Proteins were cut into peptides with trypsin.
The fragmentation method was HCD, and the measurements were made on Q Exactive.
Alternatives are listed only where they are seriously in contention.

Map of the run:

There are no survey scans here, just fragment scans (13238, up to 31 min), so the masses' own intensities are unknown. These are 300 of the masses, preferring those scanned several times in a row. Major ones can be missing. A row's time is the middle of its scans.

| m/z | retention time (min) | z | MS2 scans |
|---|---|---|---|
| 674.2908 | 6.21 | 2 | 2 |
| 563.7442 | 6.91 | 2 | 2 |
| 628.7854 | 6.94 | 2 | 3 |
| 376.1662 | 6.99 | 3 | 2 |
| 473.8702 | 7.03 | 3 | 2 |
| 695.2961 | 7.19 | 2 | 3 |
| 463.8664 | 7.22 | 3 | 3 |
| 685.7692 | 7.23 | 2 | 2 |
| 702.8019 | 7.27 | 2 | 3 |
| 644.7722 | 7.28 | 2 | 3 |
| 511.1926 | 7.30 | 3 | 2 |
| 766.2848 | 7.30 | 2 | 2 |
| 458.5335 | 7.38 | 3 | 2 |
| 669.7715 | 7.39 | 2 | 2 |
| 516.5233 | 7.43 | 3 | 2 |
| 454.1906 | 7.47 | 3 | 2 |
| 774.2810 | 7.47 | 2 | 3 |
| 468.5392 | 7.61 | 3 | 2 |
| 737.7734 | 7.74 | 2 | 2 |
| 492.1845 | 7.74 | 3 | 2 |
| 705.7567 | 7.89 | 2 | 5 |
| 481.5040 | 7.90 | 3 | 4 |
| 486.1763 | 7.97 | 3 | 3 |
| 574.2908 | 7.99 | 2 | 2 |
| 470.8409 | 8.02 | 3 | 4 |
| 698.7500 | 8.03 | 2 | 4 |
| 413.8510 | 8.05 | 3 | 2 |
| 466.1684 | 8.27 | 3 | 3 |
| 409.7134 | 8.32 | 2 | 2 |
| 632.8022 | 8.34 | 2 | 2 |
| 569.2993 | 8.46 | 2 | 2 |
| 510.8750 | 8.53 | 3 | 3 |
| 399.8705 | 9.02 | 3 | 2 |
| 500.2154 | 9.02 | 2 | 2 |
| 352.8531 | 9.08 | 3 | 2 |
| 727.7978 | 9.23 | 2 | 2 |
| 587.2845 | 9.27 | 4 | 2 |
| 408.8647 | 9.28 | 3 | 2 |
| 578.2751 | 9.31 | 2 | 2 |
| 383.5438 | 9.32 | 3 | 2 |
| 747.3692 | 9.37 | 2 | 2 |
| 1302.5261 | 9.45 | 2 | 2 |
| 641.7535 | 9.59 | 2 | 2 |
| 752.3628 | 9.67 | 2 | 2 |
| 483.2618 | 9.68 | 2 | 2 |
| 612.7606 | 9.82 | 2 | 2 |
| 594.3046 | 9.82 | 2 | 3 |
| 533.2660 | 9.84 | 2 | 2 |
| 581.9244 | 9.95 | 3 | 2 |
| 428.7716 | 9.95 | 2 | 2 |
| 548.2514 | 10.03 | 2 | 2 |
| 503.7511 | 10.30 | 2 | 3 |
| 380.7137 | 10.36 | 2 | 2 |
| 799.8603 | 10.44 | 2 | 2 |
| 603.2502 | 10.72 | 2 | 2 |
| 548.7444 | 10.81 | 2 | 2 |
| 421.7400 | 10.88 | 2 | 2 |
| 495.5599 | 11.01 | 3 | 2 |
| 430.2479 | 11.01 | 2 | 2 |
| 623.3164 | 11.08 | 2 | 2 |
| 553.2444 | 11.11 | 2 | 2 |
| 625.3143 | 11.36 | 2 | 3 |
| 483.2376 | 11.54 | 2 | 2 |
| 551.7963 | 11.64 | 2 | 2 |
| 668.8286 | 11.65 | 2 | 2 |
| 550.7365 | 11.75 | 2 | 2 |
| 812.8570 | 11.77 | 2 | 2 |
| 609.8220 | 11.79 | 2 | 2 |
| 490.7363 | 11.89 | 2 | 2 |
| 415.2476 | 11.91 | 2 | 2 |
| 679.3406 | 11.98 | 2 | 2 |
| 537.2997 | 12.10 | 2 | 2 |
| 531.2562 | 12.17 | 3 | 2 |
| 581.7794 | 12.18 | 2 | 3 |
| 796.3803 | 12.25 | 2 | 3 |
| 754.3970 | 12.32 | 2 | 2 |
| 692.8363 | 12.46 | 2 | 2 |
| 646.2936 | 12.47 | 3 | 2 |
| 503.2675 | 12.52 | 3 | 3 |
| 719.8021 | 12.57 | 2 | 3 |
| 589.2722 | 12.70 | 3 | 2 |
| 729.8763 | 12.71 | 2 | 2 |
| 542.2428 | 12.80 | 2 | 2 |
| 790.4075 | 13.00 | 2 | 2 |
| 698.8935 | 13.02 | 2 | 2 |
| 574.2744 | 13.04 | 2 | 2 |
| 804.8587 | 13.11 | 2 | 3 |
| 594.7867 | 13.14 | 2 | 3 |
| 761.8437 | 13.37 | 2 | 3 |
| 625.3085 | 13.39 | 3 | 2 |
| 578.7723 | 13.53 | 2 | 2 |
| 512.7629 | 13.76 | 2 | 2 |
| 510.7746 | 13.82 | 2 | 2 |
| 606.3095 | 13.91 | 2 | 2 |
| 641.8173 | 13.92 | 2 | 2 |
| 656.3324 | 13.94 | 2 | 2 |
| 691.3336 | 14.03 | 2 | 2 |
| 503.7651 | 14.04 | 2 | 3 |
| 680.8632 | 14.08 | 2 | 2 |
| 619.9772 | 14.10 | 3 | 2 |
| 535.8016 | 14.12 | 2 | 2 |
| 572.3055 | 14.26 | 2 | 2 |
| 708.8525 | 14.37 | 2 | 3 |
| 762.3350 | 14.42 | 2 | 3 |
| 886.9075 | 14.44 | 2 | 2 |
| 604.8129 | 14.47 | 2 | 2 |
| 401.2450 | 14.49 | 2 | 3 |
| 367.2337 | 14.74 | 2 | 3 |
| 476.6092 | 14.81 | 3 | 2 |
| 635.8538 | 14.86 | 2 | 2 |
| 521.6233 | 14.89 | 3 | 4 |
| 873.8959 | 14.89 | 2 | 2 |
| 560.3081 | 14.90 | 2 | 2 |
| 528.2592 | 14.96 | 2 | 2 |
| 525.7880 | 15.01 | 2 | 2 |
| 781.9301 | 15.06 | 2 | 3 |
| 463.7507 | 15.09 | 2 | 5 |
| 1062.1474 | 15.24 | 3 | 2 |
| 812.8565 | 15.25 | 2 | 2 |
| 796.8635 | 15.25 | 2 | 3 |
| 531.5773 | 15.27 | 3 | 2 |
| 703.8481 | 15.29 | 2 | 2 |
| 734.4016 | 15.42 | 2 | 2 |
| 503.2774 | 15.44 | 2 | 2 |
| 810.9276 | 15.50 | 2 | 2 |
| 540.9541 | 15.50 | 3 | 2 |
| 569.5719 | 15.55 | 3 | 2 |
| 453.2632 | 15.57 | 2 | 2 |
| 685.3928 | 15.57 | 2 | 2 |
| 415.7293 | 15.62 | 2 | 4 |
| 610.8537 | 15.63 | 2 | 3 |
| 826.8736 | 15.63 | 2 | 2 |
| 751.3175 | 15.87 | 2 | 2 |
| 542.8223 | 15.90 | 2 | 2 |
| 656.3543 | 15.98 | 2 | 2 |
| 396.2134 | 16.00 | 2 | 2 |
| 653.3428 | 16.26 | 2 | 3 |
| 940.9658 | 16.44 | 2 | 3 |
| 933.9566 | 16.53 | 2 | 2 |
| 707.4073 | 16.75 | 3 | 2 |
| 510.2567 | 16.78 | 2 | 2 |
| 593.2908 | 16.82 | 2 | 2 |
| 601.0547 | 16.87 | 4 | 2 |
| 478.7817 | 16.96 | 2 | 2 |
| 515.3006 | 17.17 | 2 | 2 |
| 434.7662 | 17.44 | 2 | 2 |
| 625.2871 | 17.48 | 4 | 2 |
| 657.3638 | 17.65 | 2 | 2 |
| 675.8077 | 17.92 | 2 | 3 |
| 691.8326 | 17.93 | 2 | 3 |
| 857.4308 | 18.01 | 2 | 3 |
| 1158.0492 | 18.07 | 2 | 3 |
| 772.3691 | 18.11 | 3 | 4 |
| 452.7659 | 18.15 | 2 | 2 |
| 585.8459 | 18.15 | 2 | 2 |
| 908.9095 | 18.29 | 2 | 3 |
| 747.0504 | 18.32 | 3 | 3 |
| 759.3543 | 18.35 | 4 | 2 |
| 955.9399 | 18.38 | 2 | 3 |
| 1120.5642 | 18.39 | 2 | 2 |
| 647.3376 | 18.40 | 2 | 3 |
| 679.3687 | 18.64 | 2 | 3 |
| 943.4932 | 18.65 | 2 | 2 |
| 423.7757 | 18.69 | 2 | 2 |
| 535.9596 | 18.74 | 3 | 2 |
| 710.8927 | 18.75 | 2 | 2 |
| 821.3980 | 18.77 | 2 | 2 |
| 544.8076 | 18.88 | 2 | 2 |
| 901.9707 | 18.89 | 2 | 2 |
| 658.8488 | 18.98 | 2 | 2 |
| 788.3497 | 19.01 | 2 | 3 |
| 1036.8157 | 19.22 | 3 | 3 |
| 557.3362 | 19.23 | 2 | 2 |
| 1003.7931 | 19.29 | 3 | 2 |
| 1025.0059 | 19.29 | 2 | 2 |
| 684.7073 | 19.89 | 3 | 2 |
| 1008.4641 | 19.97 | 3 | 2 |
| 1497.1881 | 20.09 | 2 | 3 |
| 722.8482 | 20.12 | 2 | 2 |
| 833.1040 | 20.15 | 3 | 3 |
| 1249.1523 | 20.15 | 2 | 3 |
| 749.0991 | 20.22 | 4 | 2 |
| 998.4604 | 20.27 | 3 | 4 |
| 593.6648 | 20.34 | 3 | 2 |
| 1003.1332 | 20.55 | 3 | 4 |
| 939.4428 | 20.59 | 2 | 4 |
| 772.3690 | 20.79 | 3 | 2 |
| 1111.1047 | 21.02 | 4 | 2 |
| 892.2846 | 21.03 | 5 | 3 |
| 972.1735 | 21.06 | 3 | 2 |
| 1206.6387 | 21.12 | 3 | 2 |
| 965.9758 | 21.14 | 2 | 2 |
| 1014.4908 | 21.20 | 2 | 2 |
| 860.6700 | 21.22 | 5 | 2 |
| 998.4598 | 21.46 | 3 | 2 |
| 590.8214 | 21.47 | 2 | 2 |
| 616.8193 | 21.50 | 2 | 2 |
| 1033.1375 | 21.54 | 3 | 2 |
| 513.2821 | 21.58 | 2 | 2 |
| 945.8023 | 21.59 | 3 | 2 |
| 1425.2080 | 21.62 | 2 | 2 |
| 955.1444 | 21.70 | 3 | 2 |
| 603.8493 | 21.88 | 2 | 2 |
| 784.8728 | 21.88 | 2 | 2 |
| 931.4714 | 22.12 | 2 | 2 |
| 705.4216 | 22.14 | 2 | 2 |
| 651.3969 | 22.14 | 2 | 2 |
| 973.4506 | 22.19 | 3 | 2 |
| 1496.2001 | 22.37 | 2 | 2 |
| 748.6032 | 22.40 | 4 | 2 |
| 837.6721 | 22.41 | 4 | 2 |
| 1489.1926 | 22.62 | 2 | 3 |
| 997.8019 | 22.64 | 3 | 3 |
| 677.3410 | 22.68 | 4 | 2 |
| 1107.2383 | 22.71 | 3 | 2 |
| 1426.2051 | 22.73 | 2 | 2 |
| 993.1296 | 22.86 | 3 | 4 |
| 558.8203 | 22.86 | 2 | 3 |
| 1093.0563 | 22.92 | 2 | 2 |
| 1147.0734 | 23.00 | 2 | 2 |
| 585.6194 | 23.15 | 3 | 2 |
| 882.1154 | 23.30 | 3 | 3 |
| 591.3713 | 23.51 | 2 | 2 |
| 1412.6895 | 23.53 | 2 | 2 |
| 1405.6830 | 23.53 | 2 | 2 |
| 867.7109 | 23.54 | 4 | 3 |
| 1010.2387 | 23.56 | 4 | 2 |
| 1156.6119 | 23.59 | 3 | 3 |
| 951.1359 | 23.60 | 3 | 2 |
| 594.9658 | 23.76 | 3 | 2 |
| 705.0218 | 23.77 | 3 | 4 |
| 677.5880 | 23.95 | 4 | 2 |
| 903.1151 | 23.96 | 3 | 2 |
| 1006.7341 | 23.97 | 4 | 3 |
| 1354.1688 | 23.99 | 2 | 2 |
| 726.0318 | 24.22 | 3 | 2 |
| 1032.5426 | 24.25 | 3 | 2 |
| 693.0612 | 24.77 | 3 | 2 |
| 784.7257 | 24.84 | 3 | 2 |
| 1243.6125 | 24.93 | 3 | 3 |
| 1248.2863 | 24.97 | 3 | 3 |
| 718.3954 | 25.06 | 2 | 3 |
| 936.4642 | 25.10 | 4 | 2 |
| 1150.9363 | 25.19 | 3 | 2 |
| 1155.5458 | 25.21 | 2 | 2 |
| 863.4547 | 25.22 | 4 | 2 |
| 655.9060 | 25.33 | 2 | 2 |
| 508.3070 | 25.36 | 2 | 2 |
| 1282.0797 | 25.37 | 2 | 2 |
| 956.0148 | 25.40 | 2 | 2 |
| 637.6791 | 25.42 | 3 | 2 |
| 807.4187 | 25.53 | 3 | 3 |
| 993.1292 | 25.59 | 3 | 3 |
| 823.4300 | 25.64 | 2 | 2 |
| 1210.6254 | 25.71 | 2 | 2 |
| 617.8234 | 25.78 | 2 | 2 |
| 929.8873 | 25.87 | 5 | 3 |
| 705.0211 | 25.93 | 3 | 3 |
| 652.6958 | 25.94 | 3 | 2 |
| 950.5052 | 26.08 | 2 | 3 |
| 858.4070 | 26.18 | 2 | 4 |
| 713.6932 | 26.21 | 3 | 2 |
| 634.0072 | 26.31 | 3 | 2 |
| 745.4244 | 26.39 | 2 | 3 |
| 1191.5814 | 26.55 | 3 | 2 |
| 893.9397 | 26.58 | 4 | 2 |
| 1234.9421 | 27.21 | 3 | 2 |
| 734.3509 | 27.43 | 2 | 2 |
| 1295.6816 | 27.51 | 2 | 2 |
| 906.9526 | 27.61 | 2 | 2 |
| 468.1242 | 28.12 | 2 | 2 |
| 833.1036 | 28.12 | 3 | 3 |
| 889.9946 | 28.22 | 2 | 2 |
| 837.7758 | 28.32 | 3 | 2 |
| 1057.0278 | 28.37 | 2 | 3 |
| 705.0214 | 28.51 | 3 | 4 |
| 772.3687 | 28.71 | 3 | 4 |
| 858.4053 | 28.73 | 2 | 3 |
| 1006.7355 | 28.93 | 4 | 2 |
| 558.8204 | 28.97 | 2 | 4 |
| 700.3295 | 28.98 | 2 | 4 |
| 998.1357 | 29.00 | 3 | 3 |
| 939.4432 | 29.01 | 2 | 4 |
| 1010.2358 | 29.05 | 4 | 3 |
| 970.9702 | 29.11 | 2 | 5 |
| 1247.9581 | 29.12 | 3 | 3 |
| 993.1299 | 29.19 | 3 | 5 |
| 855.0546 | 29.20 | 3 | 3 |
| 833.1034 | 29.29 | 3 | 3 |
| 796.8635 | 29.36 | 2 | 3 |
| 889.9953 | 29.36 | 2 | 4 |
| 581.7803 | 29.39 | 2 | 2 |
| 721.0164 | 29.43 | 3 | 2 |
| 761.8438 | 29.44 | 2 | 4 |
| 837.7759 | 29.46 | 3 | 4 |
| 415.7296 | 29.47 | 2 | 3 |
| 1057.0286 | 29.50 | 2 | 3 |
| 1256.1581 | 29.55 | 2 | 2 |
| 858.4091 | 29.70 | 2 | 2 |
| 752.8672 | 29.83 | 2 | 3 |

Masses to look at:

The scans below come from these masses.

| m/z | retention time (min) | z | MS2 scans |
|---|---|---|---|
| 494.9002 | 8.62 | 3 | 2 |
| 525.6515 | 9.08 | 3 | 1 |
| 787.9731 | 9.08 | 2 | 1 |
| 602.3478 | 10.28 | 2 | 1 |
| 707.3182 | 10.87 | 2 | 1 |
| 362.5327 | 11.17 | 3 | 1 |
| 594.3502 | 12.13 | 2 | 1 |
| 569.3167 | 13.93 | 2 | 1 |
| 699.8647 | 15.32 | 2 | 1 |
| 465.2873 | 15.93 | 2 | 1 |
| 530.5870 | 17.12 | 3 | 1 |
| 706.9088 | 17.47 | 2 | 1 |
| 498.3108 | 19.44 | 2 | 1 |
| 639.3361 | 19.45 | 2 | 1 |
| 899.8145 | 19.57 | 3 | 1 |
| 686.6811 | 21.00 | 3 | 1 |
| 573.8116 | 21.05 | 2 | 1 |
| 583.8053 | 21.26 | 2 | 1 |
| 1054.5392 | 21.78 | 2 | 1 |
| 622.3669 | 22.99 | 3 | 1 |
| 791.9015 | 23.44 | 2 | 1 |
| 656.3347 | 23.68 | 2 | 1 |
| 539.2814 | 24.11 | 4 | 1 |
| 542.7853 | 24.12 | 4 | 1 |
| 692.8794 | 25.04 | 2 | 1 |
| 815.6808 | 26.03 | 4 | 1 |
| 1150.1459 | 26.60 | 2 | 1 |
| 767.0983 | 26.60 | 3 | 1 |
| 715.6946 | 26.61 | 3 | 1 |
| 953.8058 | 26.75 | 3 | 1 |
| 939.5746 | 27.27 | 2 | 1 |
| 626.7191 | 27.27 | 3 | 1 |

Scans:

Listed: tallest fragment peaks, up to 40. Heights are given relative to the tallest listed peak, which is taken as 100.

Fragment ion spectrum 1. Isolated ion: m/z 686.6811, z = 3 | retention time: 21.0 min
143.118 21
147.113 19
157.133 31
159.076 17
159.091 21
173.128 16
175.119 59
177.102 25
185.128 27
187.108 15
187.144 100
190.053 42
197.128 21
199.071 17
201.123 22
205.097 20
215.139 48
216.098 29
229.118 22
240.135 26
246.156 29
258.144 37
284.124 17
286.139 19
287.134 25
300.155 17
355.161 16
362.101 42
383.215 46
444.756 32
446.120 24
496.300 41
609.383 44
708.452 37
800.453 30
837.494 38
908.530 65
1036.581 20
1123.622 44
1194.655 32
Explained peaks: y8 (908.530) | y1 (175.119) | y3 (383.215) | y5 (609.383) | y10 (1123.622) | y4 (496.300) | y7 (837.494) | y6 (708.452) | a3 (258.144) | y11 (1194.655) | y2 (246.156) | int SQ (216.098) | int GF-28 (177.102) | int ASQ (287.134) | int ID (229.118) | int ID-28 (201.123) | int GF (205.097) | y9 (1036.581) | b3 (286.139) | int AS (159.076) | int IDA (300.155)
Suggested sequence: N[Deamidated]GIDASTGFASQAEVLIHAR - fairly high

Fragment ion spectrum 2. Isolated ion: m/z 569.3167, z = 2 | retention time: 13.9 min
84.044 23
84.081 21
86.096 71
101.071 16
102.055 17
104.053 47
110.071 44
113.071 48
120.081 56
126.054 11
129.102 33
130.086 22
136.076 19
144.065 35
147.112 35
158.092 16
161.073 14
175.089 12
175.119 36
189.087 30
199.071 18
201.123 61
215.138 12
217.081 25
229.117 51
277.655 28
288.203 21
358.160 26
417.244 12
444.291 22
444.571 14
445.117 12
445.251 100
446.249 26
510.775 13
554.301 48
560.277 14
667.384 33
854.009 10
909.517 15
Explained peaks: imm(L/I) (86.096) | a2 (201.123) | b2 (229.117) | y4 (554.301) | imm(H) (110.071) | y1 (175.119) | y5 (667.384) | y4^2 (277.655) | b3 (358.160) | y7-18^2 (446.249) | imm(E-18) (84.044) | y2 (288.203) | imm(E) (102.055) | y1-17 (158.092) | y7 (909.517) | y8-18^2 (510.775) | y3 (417.244)
Suggested sequence: VEELIHELR - high

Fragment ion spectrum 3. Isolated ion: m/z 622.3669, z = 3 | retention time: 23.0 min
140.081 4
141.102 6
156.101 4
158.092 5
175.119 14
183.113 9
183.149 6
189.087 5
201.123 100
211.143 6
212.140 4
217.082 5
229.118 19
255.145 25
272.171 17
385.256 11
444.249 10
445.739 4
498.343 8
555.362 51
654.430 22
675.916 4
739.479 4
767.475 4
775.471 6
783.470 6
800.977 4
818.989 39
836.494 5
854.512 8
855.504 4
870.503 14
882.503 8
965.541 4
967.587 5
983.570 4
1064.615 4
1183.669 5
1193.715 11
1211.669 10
Explained peaks: no assignments
Suggested sequence: no reliable match

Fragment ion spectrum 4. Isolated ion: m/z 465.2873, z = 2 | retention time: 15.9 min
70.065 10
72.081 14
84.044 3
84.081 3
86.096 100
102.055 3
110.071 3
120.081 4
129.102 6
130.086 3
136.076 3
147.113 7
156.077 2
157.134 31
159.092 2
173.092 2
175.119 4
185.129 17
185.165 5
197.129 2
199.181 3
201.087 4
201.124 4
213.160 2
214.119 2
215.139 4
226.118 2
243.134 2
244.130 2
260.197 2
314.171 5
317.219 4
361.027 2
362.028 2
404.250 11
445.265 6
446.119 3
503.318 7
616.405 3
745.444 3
Explained peaks: imm(L/I) (86.096) | a2 (157.134) | b2 (185.129) | imm(V) (72.081) | y4 (404.250) | y1 (147.113) | y5 (503.318) | y1-18 (129.102) | int IV-28 (185.165) | b3 (314.171) | int AE (201.087) | int EI-28 (215.139) | y3 (317.219) | imm(K-17) (84.081) | y7 (745.444) | imm(E) (102.055) | y6 (616.405) | imm(E-18) (84.044) | y1-17 (130.086) | int IV (213.160) | int AE-28 (173.092) | int EI (243.134) | y2 (260.197) | int VSG (244.130) | int VSG-18 (226.118)
Suggested sequence: LAEIVSGLK - medium; IAELVKEK - very low
Different peptides fit this precursor.

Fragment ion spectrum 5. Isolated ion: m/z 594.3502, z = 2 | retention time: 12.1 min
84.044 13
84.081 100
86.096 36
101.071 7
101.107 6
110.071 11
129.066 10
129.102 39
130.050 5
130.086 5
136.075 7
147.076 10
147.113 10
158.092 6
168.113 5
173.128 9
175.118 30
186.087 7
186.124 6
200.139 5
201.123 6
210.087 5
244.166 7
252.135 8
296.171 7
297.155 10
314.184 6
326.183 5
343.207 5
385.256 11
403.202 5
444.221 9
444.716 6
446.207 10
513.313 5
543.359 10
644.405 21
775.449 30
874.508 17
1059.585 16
Explained peaks: imm(K-17) (84.081) | y7 (775.449) | y1 (175.118) | y6 (644.405) | y8 (874.508) | y10 (1059.585) | imm(Q-17) (84.044) | y5 (543.359) | b3-17 (297.155) | imm(Q) (101.071) | b3-18 (296.171) | b3 (314.184) | b2 (186.124) | a1 (101.107) | y1-17 (158.092) | b2-18 (168.113) | int VMTA (403.202)
Suggested sequence: KGQVMTAVVVR - high

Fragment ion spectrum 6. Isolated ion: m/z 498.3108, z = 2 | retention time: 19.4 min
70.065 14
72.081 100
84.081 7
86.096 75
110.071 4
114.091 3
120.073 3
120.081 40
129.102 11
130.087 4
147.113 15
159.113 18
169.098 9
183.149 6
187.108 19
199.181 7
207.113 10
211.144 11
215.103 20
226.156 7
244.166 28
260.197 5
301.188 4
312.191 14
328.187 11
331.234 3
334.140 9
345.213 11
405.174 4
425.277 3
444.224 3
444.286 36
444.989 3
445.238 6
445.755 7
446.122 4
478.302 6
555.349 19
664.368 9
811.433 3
Explained peaks: imm(V) (72.081) | imm(L/I) (86.096) | y2 (244.166) | b2 (215.103) | a2 (187.108) | y5 (555.349) | y1 (147.113) | int PIT (312.191) | imm(P) (70.065) | int IP (211.144) | y1-18 (129.102) | b3 (328.187) | y3 (345.213) | y2-18 (226.156) | imm(K-17) (84.081) | int IP-28 (183.149) | y1-17 (130.087) | int IPIT (425.277)
Suggested sequence: VDLIPITPK - high
Looks chimeric with: VSFGEFALK (2+), giving y2 (260.197) | y3 (331.234) | y4 (478.302) | y6 (664.368) | y7 (811.433)

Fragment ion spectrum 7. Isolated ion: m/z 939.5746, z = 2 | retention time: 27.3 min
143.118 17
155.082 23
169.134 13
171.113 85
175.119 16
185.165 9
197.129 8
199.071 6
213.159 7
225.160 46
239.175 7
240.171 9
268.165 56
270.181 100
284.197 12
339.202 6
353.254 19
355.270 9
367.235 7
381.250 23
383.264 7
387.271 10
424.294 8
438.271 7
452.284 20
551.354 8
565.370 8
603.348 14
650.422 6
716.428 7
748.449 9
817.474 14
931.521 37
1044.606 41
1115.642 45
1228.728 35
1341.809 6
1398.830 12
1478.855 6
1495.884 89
Explained peaks: b3 (270.181) | y14 (1495.884) | b2 (171.113) | int LPG (268.165) | y10 (1115.642) | y9 (1044.606) | y8 (931.521) | y11 (1228.728) | int PG (155.082) | int AVLP (381.250) | int PGLLA (452.284) | a2 (143.118) | y1 (175.119) | y5 (603.348) | y7 (817.474) | y13 (1398.830) | int AVL (284.197) | y3 (387.271) | y14^2 (748.449) | a4 (355.270) | int VL-28 (185.165) | int PGLLAL (565.370) | y6 (716.428) | int VL (213.159) | b4 (383.264) | int VLPG (367.235) | y14-17 (1478.855) | b7 (650.422) | y12 (1341.809)
Suggested sequence: VAVLPGLLALNTISEIVR - high

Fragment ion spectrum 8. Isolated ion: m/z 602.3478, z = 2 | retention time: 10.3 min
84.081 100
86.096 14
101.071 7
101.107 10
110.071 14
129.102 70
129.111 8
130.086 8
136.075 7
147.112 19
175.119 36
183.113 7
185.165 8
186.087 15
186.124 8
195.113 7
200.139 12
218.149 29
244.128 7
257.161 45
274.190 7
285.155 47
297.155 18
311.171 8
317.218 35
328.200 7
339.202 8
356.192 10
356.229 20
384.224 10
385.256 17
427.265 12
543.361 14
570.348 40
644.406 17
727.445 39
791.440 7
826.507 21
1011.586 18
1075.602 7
Compared with scan 5, this peptide measures about 16.00 Da heavier. The peaks in common include scan 5's b2, y1, y5 and y6. Shifted by that mass: scan 5's y7 to 791.440, y10 to 1075.602.
Explained peaks: imm(K-17) (84.081) | int GQV (285.155) | y2-17 (257.161) | parent-64^2 (570.348) | y7-64 (727.445) | y1 (175.119) | y3-17 (356.229) | b3-17 (297.155) | y6 (644.406) | y5 (543.361) | a1 (101.107) | b2 (186.124) | y2 (274.190) | y10 (1075.602) | y7 (791.440) | imm(Q) (101.071)
Suggested sequence: KGQVM[Oxidation]TAVVVR - high

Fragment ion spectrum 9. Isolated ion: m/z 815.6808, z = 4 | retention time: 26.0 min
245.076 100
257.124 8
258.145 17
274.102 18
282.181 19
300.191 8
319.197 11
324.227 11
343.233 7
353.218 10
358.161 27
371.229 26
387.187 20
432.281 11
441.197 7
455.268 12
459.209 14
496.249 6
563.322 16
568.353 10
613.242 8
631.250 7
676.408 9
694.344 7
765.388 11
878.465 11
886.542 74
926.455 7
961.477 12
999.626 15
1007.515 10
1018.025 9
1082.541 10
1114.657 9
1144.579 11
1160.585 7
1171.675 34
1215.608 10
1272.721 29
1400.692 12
Explained peaks: b4 (371.229) | int TGVE (387.187) | b3-18 (282.181) | int SVA (258.145) | y13 (1400.692) | y18^2 (961.477) | y7 (765.388) | y8 (878.465) | y10 (1144.579) | y11 (1215.608) | b4-18 (353.218) | y20^2 (1082.541) | y9 (1007.515) | y19^2 (1018.025) | b3 (300.191) | int NAA (257.124) | y22^2 (1160.585) | a4 (343.233) | y6 (694.344)
Suggested sequence: ISVAIVGAGATGVELAAELHNAAHELAAYGLDR - fairly high

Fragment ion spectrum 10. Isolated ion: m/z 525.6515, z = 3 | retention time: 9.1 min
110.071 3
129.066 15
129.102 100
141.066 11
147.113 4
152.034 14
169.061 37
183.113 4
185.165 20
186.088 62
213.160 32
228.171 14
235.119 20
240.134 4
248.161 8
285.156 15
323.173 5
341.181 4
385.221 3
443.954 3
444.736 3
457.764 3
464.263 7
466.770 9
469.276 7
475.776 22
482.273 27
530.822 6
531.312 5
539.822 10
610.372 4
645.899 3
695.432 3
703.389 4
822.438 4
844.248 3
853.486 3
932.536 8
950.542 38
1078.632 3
Explained peaks: y1-18 (129.102) | b2 (186.088) | y9 (950.542) | b2-17 (169.061) | int VL (213.160) | y4 (482.273) | y9^2 (475.776) | int PH (235.119) | int VL-28 (185.165) | b3 (285.156) | int VK (228.171) | y10^2 (539.822) | y9-18^2 (466.770) | y2 (248.161) | y9-18 (932.536) | int PGSVK (469.276) | y4-18 (464.263) | y10-18^2 (530.822) | y10-17^2 (531.312) | y5 (610.372) | y1 (147.113) | int PGSV (341.181) | y8 (853.486) | y3 (385.221) | y13^2 (695.432) | y12^2 (645.899) | imm(H) (110.071) | y10 (1078.632)
Suggested sequence: GQVLVKPGSVKPHTK - high

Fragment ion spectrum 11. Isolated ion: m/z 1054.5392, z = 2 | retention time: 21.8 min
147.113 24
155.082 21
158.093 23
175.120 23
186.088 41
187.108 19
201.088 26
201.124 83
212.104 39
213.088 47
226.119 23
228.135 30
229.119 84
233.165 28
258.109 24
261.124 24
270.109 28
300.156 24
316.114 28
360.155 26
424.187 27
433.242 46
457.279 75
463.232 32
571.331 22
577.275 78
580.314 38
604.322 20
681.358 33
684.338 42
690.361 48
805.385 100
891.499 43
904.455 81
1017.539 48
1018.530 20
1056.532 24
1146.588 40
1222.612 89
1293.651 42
Explained peaks: y10 (1222.612) | y4 (457.279) | y11 (1293.651) | b7-18 (684.338) | b11 (1146.588) | int GPD (270.109) | int PYY (424.187) | int PDF (360.155) | y1 (147.113)
Suggested sequence: LATGPDFLAPYYVENPNVK - fairly high

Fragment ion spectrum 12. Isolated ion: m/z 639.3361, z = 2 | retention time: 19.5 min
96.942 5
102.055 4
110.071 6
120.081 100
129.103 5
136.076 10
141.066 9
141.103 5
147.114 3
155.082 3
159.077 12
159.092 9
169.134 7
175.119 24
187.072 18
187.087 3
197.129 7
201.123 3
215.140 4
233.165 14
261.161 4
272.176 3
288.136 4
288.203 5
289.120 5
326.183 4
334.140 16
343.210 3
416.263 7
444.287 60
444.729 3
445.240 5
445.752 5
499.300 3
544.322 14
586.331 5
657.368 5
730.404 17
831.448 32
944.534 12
Explained peaks: imm(F) (120.081) | y6 (831.448) | y1 (175.119) | b2 (187.072) | y5 (730.404) | b3 (334.140) | y4 (544.322) | int FL-28 (233.165) | a2 (159.077) | y7 (944.534) | imm(W) (159.092) | int LT-18 (197.129) | y3 (416.263) | y2 (288.203) | imm(E) (102.055) | int LT (215.140) | int TW (288.136) | int FL (261.161)
Suggested sequence: GEFLTWQQIR - high

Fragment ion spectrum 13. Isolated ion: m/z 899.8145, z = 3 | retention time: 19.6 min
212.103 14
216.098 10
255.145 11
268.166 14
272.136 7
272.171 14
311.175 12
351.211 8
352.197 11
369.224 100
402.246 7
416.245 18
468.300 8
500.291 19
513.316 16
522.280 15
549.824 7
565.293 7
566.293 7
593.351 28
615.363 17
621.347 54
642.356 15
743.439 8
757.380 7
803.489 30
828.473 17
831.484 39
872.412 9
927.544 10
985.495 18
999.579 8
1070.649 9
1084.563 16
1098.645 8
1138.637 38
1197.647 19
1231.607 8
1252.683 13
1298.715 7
Explained peaks: y3 (369.224) | b5 (621.347) | b7 (831.484) | y10 (1138.637) | a7 (803.489) | a5 (593.351) | b9^2 (500.291) | b7^2 (416.245) | y7 (828.473) | y5 (615.363) | b4 (522.280) | int PAV (268.166) | y2 (272.171) | int NP (212.103) | y11 (1252.683) | b5^2 (311.175) | y2-17 (255.145) | y3-17 (352.197) | y8 (927.544) | a10 (1070.649) | b10 (1098.645) | b9 (999.579) | b12 (1298.715) | b2 (272.136) | b10^2 (549.824)
Suggested sequence: RDLHVPIPAVAEM[Oxidation]NPNVNVFVPPR - high

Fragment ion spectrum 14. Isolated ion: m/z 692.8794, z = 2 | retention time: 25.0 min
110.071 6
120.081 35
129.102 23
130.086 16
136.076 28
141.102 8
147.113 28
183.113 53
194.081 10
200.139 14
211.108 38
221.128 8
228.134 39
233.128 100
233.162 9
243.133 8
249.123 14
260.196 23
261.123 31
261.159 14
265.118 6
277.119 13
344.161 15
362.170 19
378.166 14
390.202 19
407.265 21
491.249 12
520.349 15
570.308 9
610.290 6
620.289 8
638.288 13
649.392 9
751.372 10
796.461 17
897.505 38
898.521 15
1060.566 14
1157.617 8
Explained peaks: int PY-28 (233.128) | b2 (228.134) | y7 (897.505) | b2-17 (211.108) | imm(F) (120.081) | int PY (261.123) | imm(Y) (136.076) | y1 (147.113) | y2 (260.196) | y1-18 (129.102) | y3 (407.265) | int FEL (390.202) | int PYT (362.170) | y6 (796.461) | y1-17 (130.086) | y4 (520.349) | int PYT-18 (344.161) | a2 (200.139) | int TFE (378.166) | int LF (261.159) | int TF (249.123) | y8 (1060.566) | int FE (277.119) | int TFEL (491.249) | y9-18^2 (570.308) | int LF-28 (233.162) | y5 (649.392) | int TF-28 (221.128) | y9 (1157.617) | int EL (243.133) | int YT (265.118)
Suggested sequence: LNPYTFELFLK - high

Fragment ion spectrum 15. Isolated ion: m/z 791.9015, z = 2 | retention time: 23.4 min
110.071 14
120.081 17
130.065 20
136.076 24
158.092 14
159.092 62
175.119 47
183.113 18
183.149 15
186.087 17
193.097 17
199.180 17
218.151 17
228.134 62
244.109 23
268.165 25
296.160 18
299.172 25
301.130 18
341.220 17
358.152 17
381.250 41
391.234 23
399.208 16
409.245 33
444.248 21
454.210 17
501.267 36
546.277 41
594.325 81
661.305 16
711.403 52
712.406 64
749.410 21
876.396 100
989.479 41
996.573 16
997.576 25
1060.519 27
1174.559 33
Explained peaks: y7 (876.396) | b6 (594.325) | y1 (175.119) | y8 (989.479) | y4 (546.277) | a4 (381.250) | b4 (409.245) | y10 (1174.559) | y9 (1060.519) | a3 (268.165) | int INA (299.172) | b4-18 (391.234) | b3 (296.160) | imm(F) (120.081) | int NA (186.087) | int LIN (341.220) | y3 (399.208) | y5 (661.305) | imm(H) (110.071) | y1-17 (158.092)
Suggested sequence: [Gln->pyro-Glu]-QALINAISQDFSHR - high
Looks chimeric with: INWGIATLPLGPEAK (2+), giving y2 (218.151) | b2 (228.134) | y4 (444.248) | y5 (501.267) | y7 (711.403) | y10 (996.573)

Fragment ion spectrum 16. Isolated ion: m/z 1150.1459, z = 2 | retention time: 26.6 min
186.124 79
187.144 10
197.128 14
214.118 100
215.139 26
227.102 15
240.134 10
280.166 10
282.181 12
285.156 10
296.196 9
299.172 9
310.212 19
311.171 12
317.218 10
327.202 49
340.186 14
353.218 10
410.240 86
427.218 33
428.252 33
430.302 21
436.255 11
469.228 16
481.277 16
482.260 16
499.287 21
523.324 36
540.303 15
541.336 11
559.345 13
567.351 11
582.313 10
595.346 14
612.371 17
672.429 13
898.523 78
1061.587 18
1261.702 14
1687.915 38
Explained peaks: b2 (214.118) | b4-18 (410.240) | a2 (186.124) | y8 (898.523) | b3 (327.202) | y15 (1687.915) | b5-18 (523.324) | int PSLE (427.218) | b4 (428.252) | int IT (215.139) | y4 (430.302) | y9 (1061.587) | b6 (612.371) | int PEIE (469.228) | int PE (227.102) | int PSLEI (540.303) | int IT-18 (197.128) | y11 (1261.702) | int PEI (340.186) | b6-17 (595.346) | y6 (672.429) | y5 (559.345) | int LAP (282.181) | b5 (541.336) | y3 (317.218) | int IT-28 (187.144) | int PEIEL (582.313)
Suggested sequence: NVITLAPSLEISYPEIELGLK - high

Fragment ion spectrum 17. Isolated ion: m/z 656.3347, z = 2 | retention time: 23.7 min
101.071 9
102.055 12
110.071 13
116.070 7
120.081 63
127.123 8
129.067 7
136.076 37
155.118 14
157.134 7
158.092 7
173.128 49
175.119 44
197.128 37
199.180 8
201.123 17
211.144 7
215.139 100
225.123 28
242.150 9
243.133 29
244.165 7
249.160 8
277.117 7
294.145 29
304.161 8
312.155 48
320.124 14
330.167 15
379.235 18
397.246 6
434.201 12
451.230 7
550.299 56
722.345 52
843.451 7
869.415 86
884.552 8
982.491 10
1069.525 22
Explained peaks: a2 (215.139) | y7 (869.415) | imm(F) (120.081) | y4 (550.299) | y6 (722.345) | int LS-28 (173.128) | b3-18 (312.155) | y1 (175.119) | b2 (243.133) | b2-18 (225.123) | y9 (1069.525) | int LS (201.123) | b3 (330.167) | int FGD (320.124) | y3-17 (434.201) | a1 (102.055) | y8 (982.491) | y2 (304.161) | int FE (277.117) | y3 (451.230) | y1-17 (158.092)
Suggested sequence: ELSIFGDVFER - high

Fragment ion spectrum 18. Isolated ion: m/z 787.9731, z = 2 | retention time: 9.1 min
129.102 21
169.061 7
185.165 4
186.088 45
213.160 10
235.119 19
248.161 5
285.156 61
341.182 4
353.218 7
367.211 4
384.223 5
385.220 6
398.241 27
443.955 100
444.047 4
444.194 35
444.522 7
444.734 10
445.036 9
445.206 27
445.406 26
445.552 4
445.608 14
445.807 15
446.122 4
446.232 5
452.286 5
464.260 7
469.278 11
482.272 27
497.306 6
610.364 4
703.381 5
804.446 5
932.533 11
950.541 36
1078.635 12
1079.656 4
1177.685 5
The same neutral mass as scan 10, in a different charge state and at about the same time. The peaks in common include that scan's b2, b3, y2, y3, y4, y5, y9 and y10.
Explained peaks: b3 (285.156) | b2 (186.088) | y9 (950.541) | y4 (482.272) | b4 (398.241) | y1-18 (129.102) | int PH (235.119) | y10 (1078.635) | y9-18 (932.533) | int PGSVK (469.278) | int VL (213.160) | b7-17^2 (353.218) | b2-17 (169.061) | y4-18 (464.260) | y3 (385.220) | b5 (497.306) | y2 (248.161) | y5 (610.364) | y3-18 (367.211) | int VL-28 (185.165) | int PGSV (341.182)
Suggested sequence: GQVLVKPGSVKPHTK - high

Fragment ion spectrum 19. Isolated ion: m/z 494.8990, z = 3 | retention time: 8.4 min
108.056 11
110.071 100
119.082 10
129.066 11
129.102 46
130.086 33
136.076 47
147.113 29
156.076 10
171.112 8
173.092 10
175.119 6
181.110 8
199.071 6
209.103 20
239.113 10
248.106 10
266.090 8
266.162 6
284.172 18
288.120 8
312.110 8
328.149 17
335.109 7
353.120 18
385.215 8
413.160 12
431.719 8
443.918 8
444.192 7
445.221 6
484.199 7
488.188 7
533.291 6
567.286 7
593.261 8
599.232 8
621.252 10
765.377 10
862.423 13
Explained peaks: imm(H) (110.071) | y1-18 (129.102) | y1-17 (130.086) | y1 (147.113) | int HA (209.103) | y8 (862.423) | b3 (413.160) | b5 (621.252) | a2 (248.106) | y7 (765.377) | y8^2 (431.719) | int HA-28 (181.110) | a5 (593.261) | int AV (171.112) | int SEA (288.120) | int C[Propionamide]H (312.110) | b4 (484.199) | y5 (533.291)
Suggested sequence: TC[Propionamide]HAHPTMSEAVK - medium

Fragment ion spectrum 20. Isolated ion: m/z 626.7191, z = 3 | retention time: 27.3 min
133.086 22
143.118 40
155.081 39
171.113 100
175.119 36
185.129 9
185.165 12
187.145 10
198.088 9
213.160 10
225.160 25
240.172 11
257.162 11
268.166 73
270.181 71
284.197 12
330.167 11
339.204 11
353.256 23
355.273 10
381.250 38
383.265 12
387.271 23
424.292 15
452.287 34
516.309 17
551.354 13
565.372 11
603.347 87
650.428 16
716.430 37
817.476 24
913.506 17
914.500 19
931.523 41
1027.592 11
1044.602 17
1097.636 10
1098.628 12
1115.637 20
The same neutral mass as scan 7, at another charge and at about the same time. Recurring here: scan 7's y1, y3, y5, y6, y7, y8, y9 and y10.
Explained peaks: b2 (171.113) | y5 (603.347) | int LPG (268.166) | b3 (270.181) | y8 (931.523) | a2 (143.118) | int PG (155.081) | int AVLP (381.250) | y6 (716.430) | y1 (175.119) | int PGLLA (452.287) | y7 (817.476) | y3 (387.271) | y10 (1115.637) | y8-17 (914.500) | y9 (1044.602) | y8-18 (913.506) | y4 (516.309) | b7 (650.428) | y10-17 (1098.628) | int AVL (284.197) | b4 (383.265) | int VL-28 (185.165) | y9-17 (1027.592) | int PGLLAL (565.372) | y2-17 (257.162) | int ISE (330.167) | y10-18 (1097.636) | int VL (213.160) | a4 (355.273) | int LA (185.129)
Suggested sequence: VAVLPGLLALNTISEIVR - high

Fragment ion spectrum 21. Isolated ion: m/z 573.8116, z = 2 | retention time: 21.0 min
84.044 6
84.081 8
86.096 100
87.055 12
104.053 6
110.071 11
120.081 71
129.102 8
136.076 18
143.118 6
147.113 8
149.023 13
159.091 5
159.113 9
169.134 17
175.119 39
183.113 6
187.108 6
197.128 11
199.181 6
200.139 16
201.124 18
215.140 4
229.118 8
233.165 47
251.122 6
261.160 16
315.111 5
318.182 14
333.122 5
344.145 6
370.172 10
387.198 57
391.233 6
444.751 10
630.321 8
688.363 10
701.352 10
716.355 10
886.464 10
Explained peaks: imm(L/I) (86.096) | imm(F) (120.081) | y3 (387.198) | a2 (233.165) | y1 (175.119) | int ID-28 (201.124) | b2 (261.160) | b3 (318.182) | int LT-18 (197.128) | y6 (716.355) | y3-17 (370.172) | y8 (886.464) | int ID (229.118) | int LT (215.140)
Suggested sequence: LFGLTIDPDR - high

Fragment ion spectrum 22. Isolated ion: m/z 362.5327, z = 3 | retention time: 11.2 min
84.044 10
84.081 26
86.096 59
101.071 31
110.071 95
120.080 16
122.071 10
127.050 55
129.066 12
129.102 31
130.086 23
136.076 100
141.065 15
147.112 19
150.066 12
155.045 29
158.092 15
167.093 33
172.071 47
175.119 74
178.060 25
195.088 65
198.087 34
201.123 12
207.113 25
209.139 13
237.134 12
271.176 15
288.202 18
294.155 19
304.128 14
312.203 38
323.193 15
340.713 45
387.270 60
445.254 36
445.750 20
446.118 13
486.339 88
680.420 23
Explained peaks: imm(Y) (136.076) | imm(H) (110.071) | y4 (486.339) | y1 (175.119) | int GH (195.088) | y3 (387.270) | imm(L/I) (86.096) | b2 (172.071) | y6^2 (340.713) | y5^2 (312.203) | int GH-28 (167.093) | b2-17 (155.045) | y6 (680.420) | int GHV (294.155) | y2 (288.202) | y1-17 (158.092) | y2-17 (271.176) | int HV-28 (209.139) | int HV (237.134)
Suggested sequence: GNAYGHVVLR - high

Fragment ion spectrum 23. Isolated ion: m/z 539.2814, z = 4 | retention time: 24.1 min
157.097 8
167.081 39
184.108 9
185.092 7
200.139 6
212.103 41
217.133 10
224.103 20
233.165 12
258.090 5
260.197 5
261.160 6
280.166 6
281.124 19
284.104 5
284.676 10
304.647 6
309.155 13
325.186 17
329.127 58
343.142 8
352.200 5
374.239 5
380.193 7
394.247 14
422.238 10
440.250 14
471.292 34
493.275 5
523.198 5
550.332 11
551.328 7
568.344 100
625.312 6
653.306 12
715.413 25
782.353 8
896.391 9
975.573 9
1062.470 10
Explained peaks: y5 (568.344) | b3 (329.127) | int PN (212.103) | int PS-18 (167.081) | y4 (471.292) | y6 (715.413) | int PNL (325.186) | int PPN (309.155) | int FI-28 (233.165) | b6 (653.306) | int PPNI (422.238) | y5^2 (284.676) | b11-18 (1062.470) | y8 (975.573) | int PN-28 (184.108) | b9 (896.391) | int PS-28 (157.097) | b7 (782.353) | int PAPN (380.193) | int PS (185.092) | int FI (261.160) | a6 (625.312) | y3 (374.239) | int PAPNL (493.275) | b2 (258.090) | b5-17 (523.198) | y2 (260.197)
Suggested sequence: C[Carbamidomethyl]PAPNLEGGPSVFIFPPNIK - high

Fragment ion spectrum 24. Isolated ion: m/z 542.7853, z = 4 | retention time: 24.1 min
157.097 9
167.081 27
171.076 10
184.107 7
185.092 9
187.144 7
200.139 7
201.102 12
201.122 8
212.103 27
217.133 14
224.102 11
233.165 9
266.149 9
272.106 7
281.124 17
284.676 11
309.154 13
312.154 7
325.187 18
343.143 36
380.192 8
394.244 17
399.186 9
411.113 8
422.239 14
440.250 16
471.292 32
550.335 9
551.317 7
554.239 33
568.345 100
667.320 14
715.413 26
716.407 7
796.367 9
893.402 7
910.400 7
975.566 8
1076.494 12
Against scan 23, this peptide measures about 14.02 Da heavier. Recurring here: scan 23's y4, y5, y5^2, y6 and y8. Moved by the same mass: scan 23's b2 to 272.106, b3 to 343.143, b6 to 667.320, b7 to 796.367, b9 to 910.400.
Explained peaks: y5 (568.345) | b3 (343.143) | b5 (554.239) | y4 (471.292) | int PN (212.103) | int PS-18 (167.081) | y6 (715.413) | int PNL (325.187) | int PPNI (422.239) | b6 (667.320) | int PPN (309.154) | y5^2 (284.676) | int PAP (266.149) | int PS (185.092) | b7 (796.367) | int PS-28 (157.097) | int PAPN (380.192) | y8 (975.566) | int PN-28 (184.107) | y5-17 (551.317) | b2 (272.106) | b9 (910.400)
Suggested sequence: C[Propionamide]PAPNLEGGPSVFIFPPNIK - medium

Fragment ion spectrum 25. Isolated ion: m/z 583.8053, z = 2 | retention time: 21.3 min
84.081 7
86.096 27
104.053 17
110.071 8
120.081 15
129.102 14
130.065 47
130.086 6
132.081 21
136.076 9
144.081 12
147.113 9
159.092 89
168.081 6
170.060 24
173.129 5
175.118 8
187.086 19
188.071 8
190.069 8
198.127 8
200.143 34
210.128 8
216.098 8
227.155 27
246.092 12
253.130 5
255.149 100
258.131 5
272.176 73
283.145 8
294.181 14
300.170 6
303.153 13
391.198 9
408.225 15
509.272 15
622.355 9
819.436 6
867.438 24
Explained peaks: imm(W) (159.092) | a2 (272.176) | imm(L/I) (86.096) | y8 (867.438) | imm(M) (104.053) | y4 (509.272) | y3 (408.225) | imm(F) (120.081) | y1-18 (129.102) | y2 (294.181) | int GGM (246.092) | y1 (147.113) | y5 (622.355) | y3-17 (391.198) | int TN (216.098) | imm(K-17) (84.081) | b2 (300.170) | y1-17 (130.086)
Suggested sequence: WLGGMLTNFK - high

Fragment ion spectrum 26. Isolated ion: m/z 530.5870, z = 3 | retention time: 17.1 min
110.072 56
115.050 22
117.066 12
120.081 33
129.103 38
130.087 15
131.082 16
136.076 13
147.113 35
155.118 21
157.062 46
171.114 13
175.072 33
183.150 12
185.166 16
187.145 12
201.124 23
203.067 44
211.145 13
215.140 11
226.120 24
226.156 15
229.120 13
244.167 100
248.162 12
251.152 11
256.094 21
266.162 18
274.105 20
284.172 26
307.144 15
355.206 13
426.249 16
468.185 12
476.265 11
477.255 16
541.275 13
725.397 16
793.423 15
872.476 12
Explained peaks: imm(H) (110.072) | b2 (203.067) | y1-18 (129.103) | y1 (147.113) | imm(F) (120.081) | a2 (175.072) | y2 (284.172) | int DI-28 (201.124) | b3-18 (256.094) | b3 (274.105) | y2-18 (266.162) | y4 (426.249) | y7 (725.397) | y1-17 (130.087) | y5 (541.275) | int DI (229.120) | y3 (355.206) | y8 (872.476)
Suggested sequence: SDASDIEFALDAAHK - high

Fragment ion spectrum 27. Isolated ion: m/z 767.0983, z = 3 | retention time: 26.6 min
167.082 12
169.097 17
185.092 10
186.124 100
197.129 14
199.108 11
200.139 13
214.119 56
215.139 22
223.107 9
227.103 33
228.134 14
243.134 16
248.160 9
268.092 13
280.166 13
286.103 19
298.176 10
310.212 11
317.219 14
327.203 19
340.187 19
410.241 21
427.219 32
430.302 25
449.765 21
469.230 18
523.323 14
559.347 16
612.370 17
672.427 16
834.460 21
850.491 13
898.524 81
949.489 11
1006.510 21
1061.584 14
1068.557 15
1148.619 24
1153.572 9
Same neutral mass as scan 16, at another charge and at about the same time. The peaks in common include scan 16's b3, b6, y3, y4, y5, y6, y8 and y9.
Explained peaks: a2 (186.124) | y8 (898.524) | b2 (214.119) | int PE (227.103) | int PSLE (427.219) | y4 (430.302) | y10 (1148.619) | int IT (215.139) | y8^2 (449.765) | b4-18 (410.241) | int PEI (340.187) | b3 (327.203) | int PEIE (469.230) | b6 (612.370) | int AP (169.097) | y6 (672.427) | y5 (559.347) | int LE (243.134) | y3 (317.219) | y9 (1061.584) | b5-18 (523.323) | int IT-18 (197.129) | int PSL-18 (280.166) | int PS-18 (167.082) | int PE-28 (199.108) | int PSL (298.176) | int PS (185.092)
Suggested sequence: NVITLAPSLEISYPEIELGLK - high

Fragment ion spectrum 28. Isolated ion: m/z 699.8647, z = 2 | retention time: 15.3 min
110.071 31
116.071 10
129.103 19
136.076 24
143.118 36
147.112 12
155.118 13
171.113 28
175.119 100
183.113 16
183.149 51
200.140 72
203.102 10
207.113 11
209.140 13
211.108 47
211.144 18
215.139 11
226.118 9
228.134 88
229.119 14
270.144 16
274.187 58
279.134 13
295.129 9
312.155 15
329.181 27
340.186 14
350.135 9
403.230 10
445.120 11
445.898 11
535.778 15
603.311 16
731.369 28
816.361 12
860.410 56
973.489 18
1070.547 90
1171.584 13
Explained peaks: y1 (175.119) | y9 (1070.547) | b2 (228.134) | a2 (200.140) | y2 (274.187) | y7 (860.410) | int PI-28 (183.149) | b2-17 (211.108) | y6 (731.369) | b3 (329.181) | int PI (211.144) | y8 (973.489) | y5 (603.311) | y9^2 (535.778) | b3-17 (312.155) | int PIE (340.186) | int EV (229.119) | int LT (215.139) | y3 (403.230)
Suggested sequence: NLTPIEQAEEVR - high

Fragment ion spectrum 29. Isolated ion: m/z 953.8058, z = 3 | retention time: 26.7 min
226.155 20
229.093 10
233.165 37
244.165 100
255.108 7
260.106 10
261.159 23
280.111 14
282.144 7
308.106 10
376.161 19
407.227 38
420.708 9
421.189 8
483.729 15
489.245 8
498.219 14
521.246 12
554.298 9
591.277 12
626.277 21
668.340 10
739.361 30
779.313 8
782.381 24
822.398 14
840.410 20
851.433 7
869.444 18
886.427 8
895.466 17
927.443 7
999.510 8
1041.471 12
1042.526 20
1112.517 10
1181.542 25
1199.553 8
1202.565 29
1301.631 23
Explained peaks: y2 (244.165) | y11 (1181.542) | y2-18 (226.155) | y11^2 (591.277)
Suggested sequence: QRPEQGLEWIGRIDSANGDSKYDPK - low

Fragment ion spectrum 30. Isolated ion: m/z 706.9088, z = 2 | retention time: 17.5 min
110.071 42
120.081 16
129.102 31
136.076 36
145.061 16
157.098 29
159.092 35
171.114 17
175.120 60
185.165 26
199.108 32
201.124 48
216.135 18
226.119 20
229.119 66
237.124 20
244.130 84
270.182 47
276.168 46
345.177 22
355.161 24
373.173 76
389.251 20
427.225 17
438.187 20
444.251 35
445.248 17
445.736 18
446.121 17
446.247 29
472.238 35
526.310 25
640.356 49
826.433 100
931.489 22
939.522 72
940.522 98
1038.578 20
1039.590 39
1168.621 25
Explained peaks: b3 (270.182) | a2 (129.102) | b2 (157.098) | y9 (931.489)
Suggested sequence: VGIIVTGGNVDLQK - low
Looks chimeric with: SGVEVIWNHITR (2+), giving b2 (145.061) | y1 (175.120) | b3 (244.130) | y2 (276.168) | b4 (373.173) | y3 (389.251) | b5 (472.238) | y4 (526.310) | y5 (640.356) | y6 (826.433) | y7 (939.522) | y8 (1038.578)

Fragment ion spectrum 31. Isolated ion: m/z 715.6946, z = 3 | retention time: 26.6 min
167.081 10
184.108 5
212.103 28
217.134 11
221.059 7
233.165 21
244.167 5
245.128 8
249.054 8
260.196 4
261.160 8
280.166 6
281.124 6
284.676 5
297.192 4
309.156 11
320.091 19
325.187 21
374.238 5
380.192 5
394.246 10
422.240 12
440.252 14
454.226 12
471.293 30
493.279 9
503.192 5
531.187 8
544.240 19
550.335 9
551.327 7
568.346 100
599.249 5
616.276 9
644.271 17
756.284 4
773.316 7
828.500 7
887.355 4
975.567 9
Relative to scan 23, the neutral mass is about 9.03 Da lighter. The peaks in common include that scan's y2, y3, y4, y5, y5^2 and y8. Shifted by that mass: scan 23's b2 to 249.054, b3 to 320.091, b6 to 644.271, b7 to 773.316, b9 to 887.355.
Explained peaks: y5 (568.346) | y4 (471.293) | int PN (212.103) | int FI-28 (233.165) | int PNL (325.187) | b3 (320.091) | b6 (644.271) | int PPNI (422.240) | int PNLE (454.226) | int PPN (309.156) | int FP-28 (217.134) | y8 (975.567) | int PAPNL (493.279) | a6 (616.276) | b5 (531.187) | b2 (249.054) | int FP (245.128) | int FI (261.160) | a2 (221.059) | y7 (828.500) | b7 (773.316) | int PN-28 (184.108) | a5 (503.192) | y5^2 (284.676) | y3 (374.238) | int PAPN (380.192) | b7-17 (756.284) | b9 (887.355) | y2 (260.196)
Suggested sequence: C[Trioxidation]PAPNLEGGPSVFIFPPNIK - fairly high

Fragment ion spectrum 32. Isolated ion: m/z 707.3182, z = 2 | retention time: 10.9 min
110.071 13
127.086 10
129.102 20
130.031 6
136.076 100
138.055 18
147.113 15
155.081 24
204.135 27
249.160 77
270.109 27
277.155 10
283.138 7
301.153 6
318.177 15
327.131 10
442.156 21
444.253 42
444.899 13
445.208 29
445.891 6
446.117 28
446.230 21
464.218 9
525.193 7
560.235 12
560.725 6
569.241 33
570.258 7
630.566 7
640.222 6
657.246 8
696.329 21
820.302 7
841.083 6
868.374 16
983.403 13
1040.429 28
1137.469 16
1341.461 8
Explained peaks: imm(Y) (136.076) | a2 (249.160) | y11^2 (569.241) | y10 (1040.429) | y2 (204.135) | int PGD (270.109) | int PG (155.081) | int PGDGD (442.156) | y6 (696.329) | y1-18 (129.102) | y8 (868.374) | y11 (1137.469) | y3 (318.177) | y1 (147.113) | y9 (983.403) | y11-18^2 (560.235) | int PG-28 (127.086) | int PGDG (327.131) | b2 (277.155) | y4-17 (464.218) | y11-17^2 (560.725) | y3-17 (301.153)
Suggested sequence: IYPGDGDTNYNGK - high

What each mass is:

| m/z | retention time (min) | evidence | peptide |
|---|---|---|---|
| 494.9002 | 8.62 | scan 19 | TC[Propionamide]HAHPTMSEAVK (uncertain) |
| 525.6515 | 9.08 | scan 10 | GQVLVKPGSVKPHTK |
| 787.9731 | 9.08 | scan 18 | GQVLVKPGSVKPHTK |
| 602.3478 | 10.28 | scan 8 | KGQVM[Oxidation]TAVVVR |
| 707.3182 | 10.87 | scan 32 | IYPGDGDTNYNGK |
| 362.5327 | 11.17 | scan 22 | GNAYGHVVLR |
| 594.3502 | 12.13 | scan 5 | KGQVMTAVVVR |
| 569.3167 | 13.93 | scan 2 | VEELIHELR |
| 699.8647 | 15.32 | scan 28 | NLTPIEQAEEVR |
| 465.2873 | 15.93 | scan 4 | LAEIVSGLK (uncertain) |
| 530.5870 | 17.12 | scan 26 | SDASDIEFALDAAHK |
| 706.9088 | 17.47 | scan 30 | VGIIVTGGNVDLQK (uncertain) |
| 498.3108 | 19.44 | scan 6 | VDLIPITPK |
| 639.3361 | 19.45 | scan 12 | GEFLTWQQIR |
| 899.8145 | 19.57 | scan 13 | RDLHVPIPAVAEM[Oxidation]NPNVNVFVPPR |
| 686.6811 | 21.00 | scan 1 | N[Deamidated]GIDASTGFASQAEVLIHAR |
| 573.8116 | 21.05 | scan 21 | LFGLTIDPDR |
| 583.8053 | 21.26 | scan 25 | WLGGMLTNFK |
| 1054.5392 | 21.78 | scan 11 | LATGPDFLAPYYVENPNVK |
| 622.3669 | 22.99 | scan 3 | unknown |
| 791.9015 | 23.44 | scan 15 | [Gln->pyro-Glu]-QALINAISQDFSHR |
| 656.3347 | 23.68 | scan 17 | ELSIFGDVFER |
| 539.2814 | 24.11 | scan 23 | C[Carbamidomethyl]PAPNLEGGPSVFIFPPNIK |
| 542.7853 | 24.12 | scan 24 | C[Propionamide]PAPNLEGGPSVFIFPPNIK (uncertain) |
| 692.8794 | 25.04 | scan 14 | LNPYTFELFLK |
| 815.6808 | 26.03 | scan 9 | ISVAIVGAGATGVELAAELHNAAHELAAYGLDR |
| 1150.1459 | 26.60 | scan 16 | NVITLAPSLEISYPEIELGLK |
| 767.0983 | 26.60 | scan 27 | NVITLAPSLEISYPEIELGLK |
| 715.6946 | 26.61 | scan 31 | C[Trioxidation]PAPNLEGGPSVFIFPPNIK |
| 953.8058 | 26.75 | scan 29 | QRPEQGLEWIGRIDSANGDSKYDPK (uncertain) |
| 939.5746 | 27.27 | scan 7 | VAVLPGLLALNTISEIVR |
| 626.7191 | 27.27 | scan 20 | VAVLPGLLALNTISEIVR |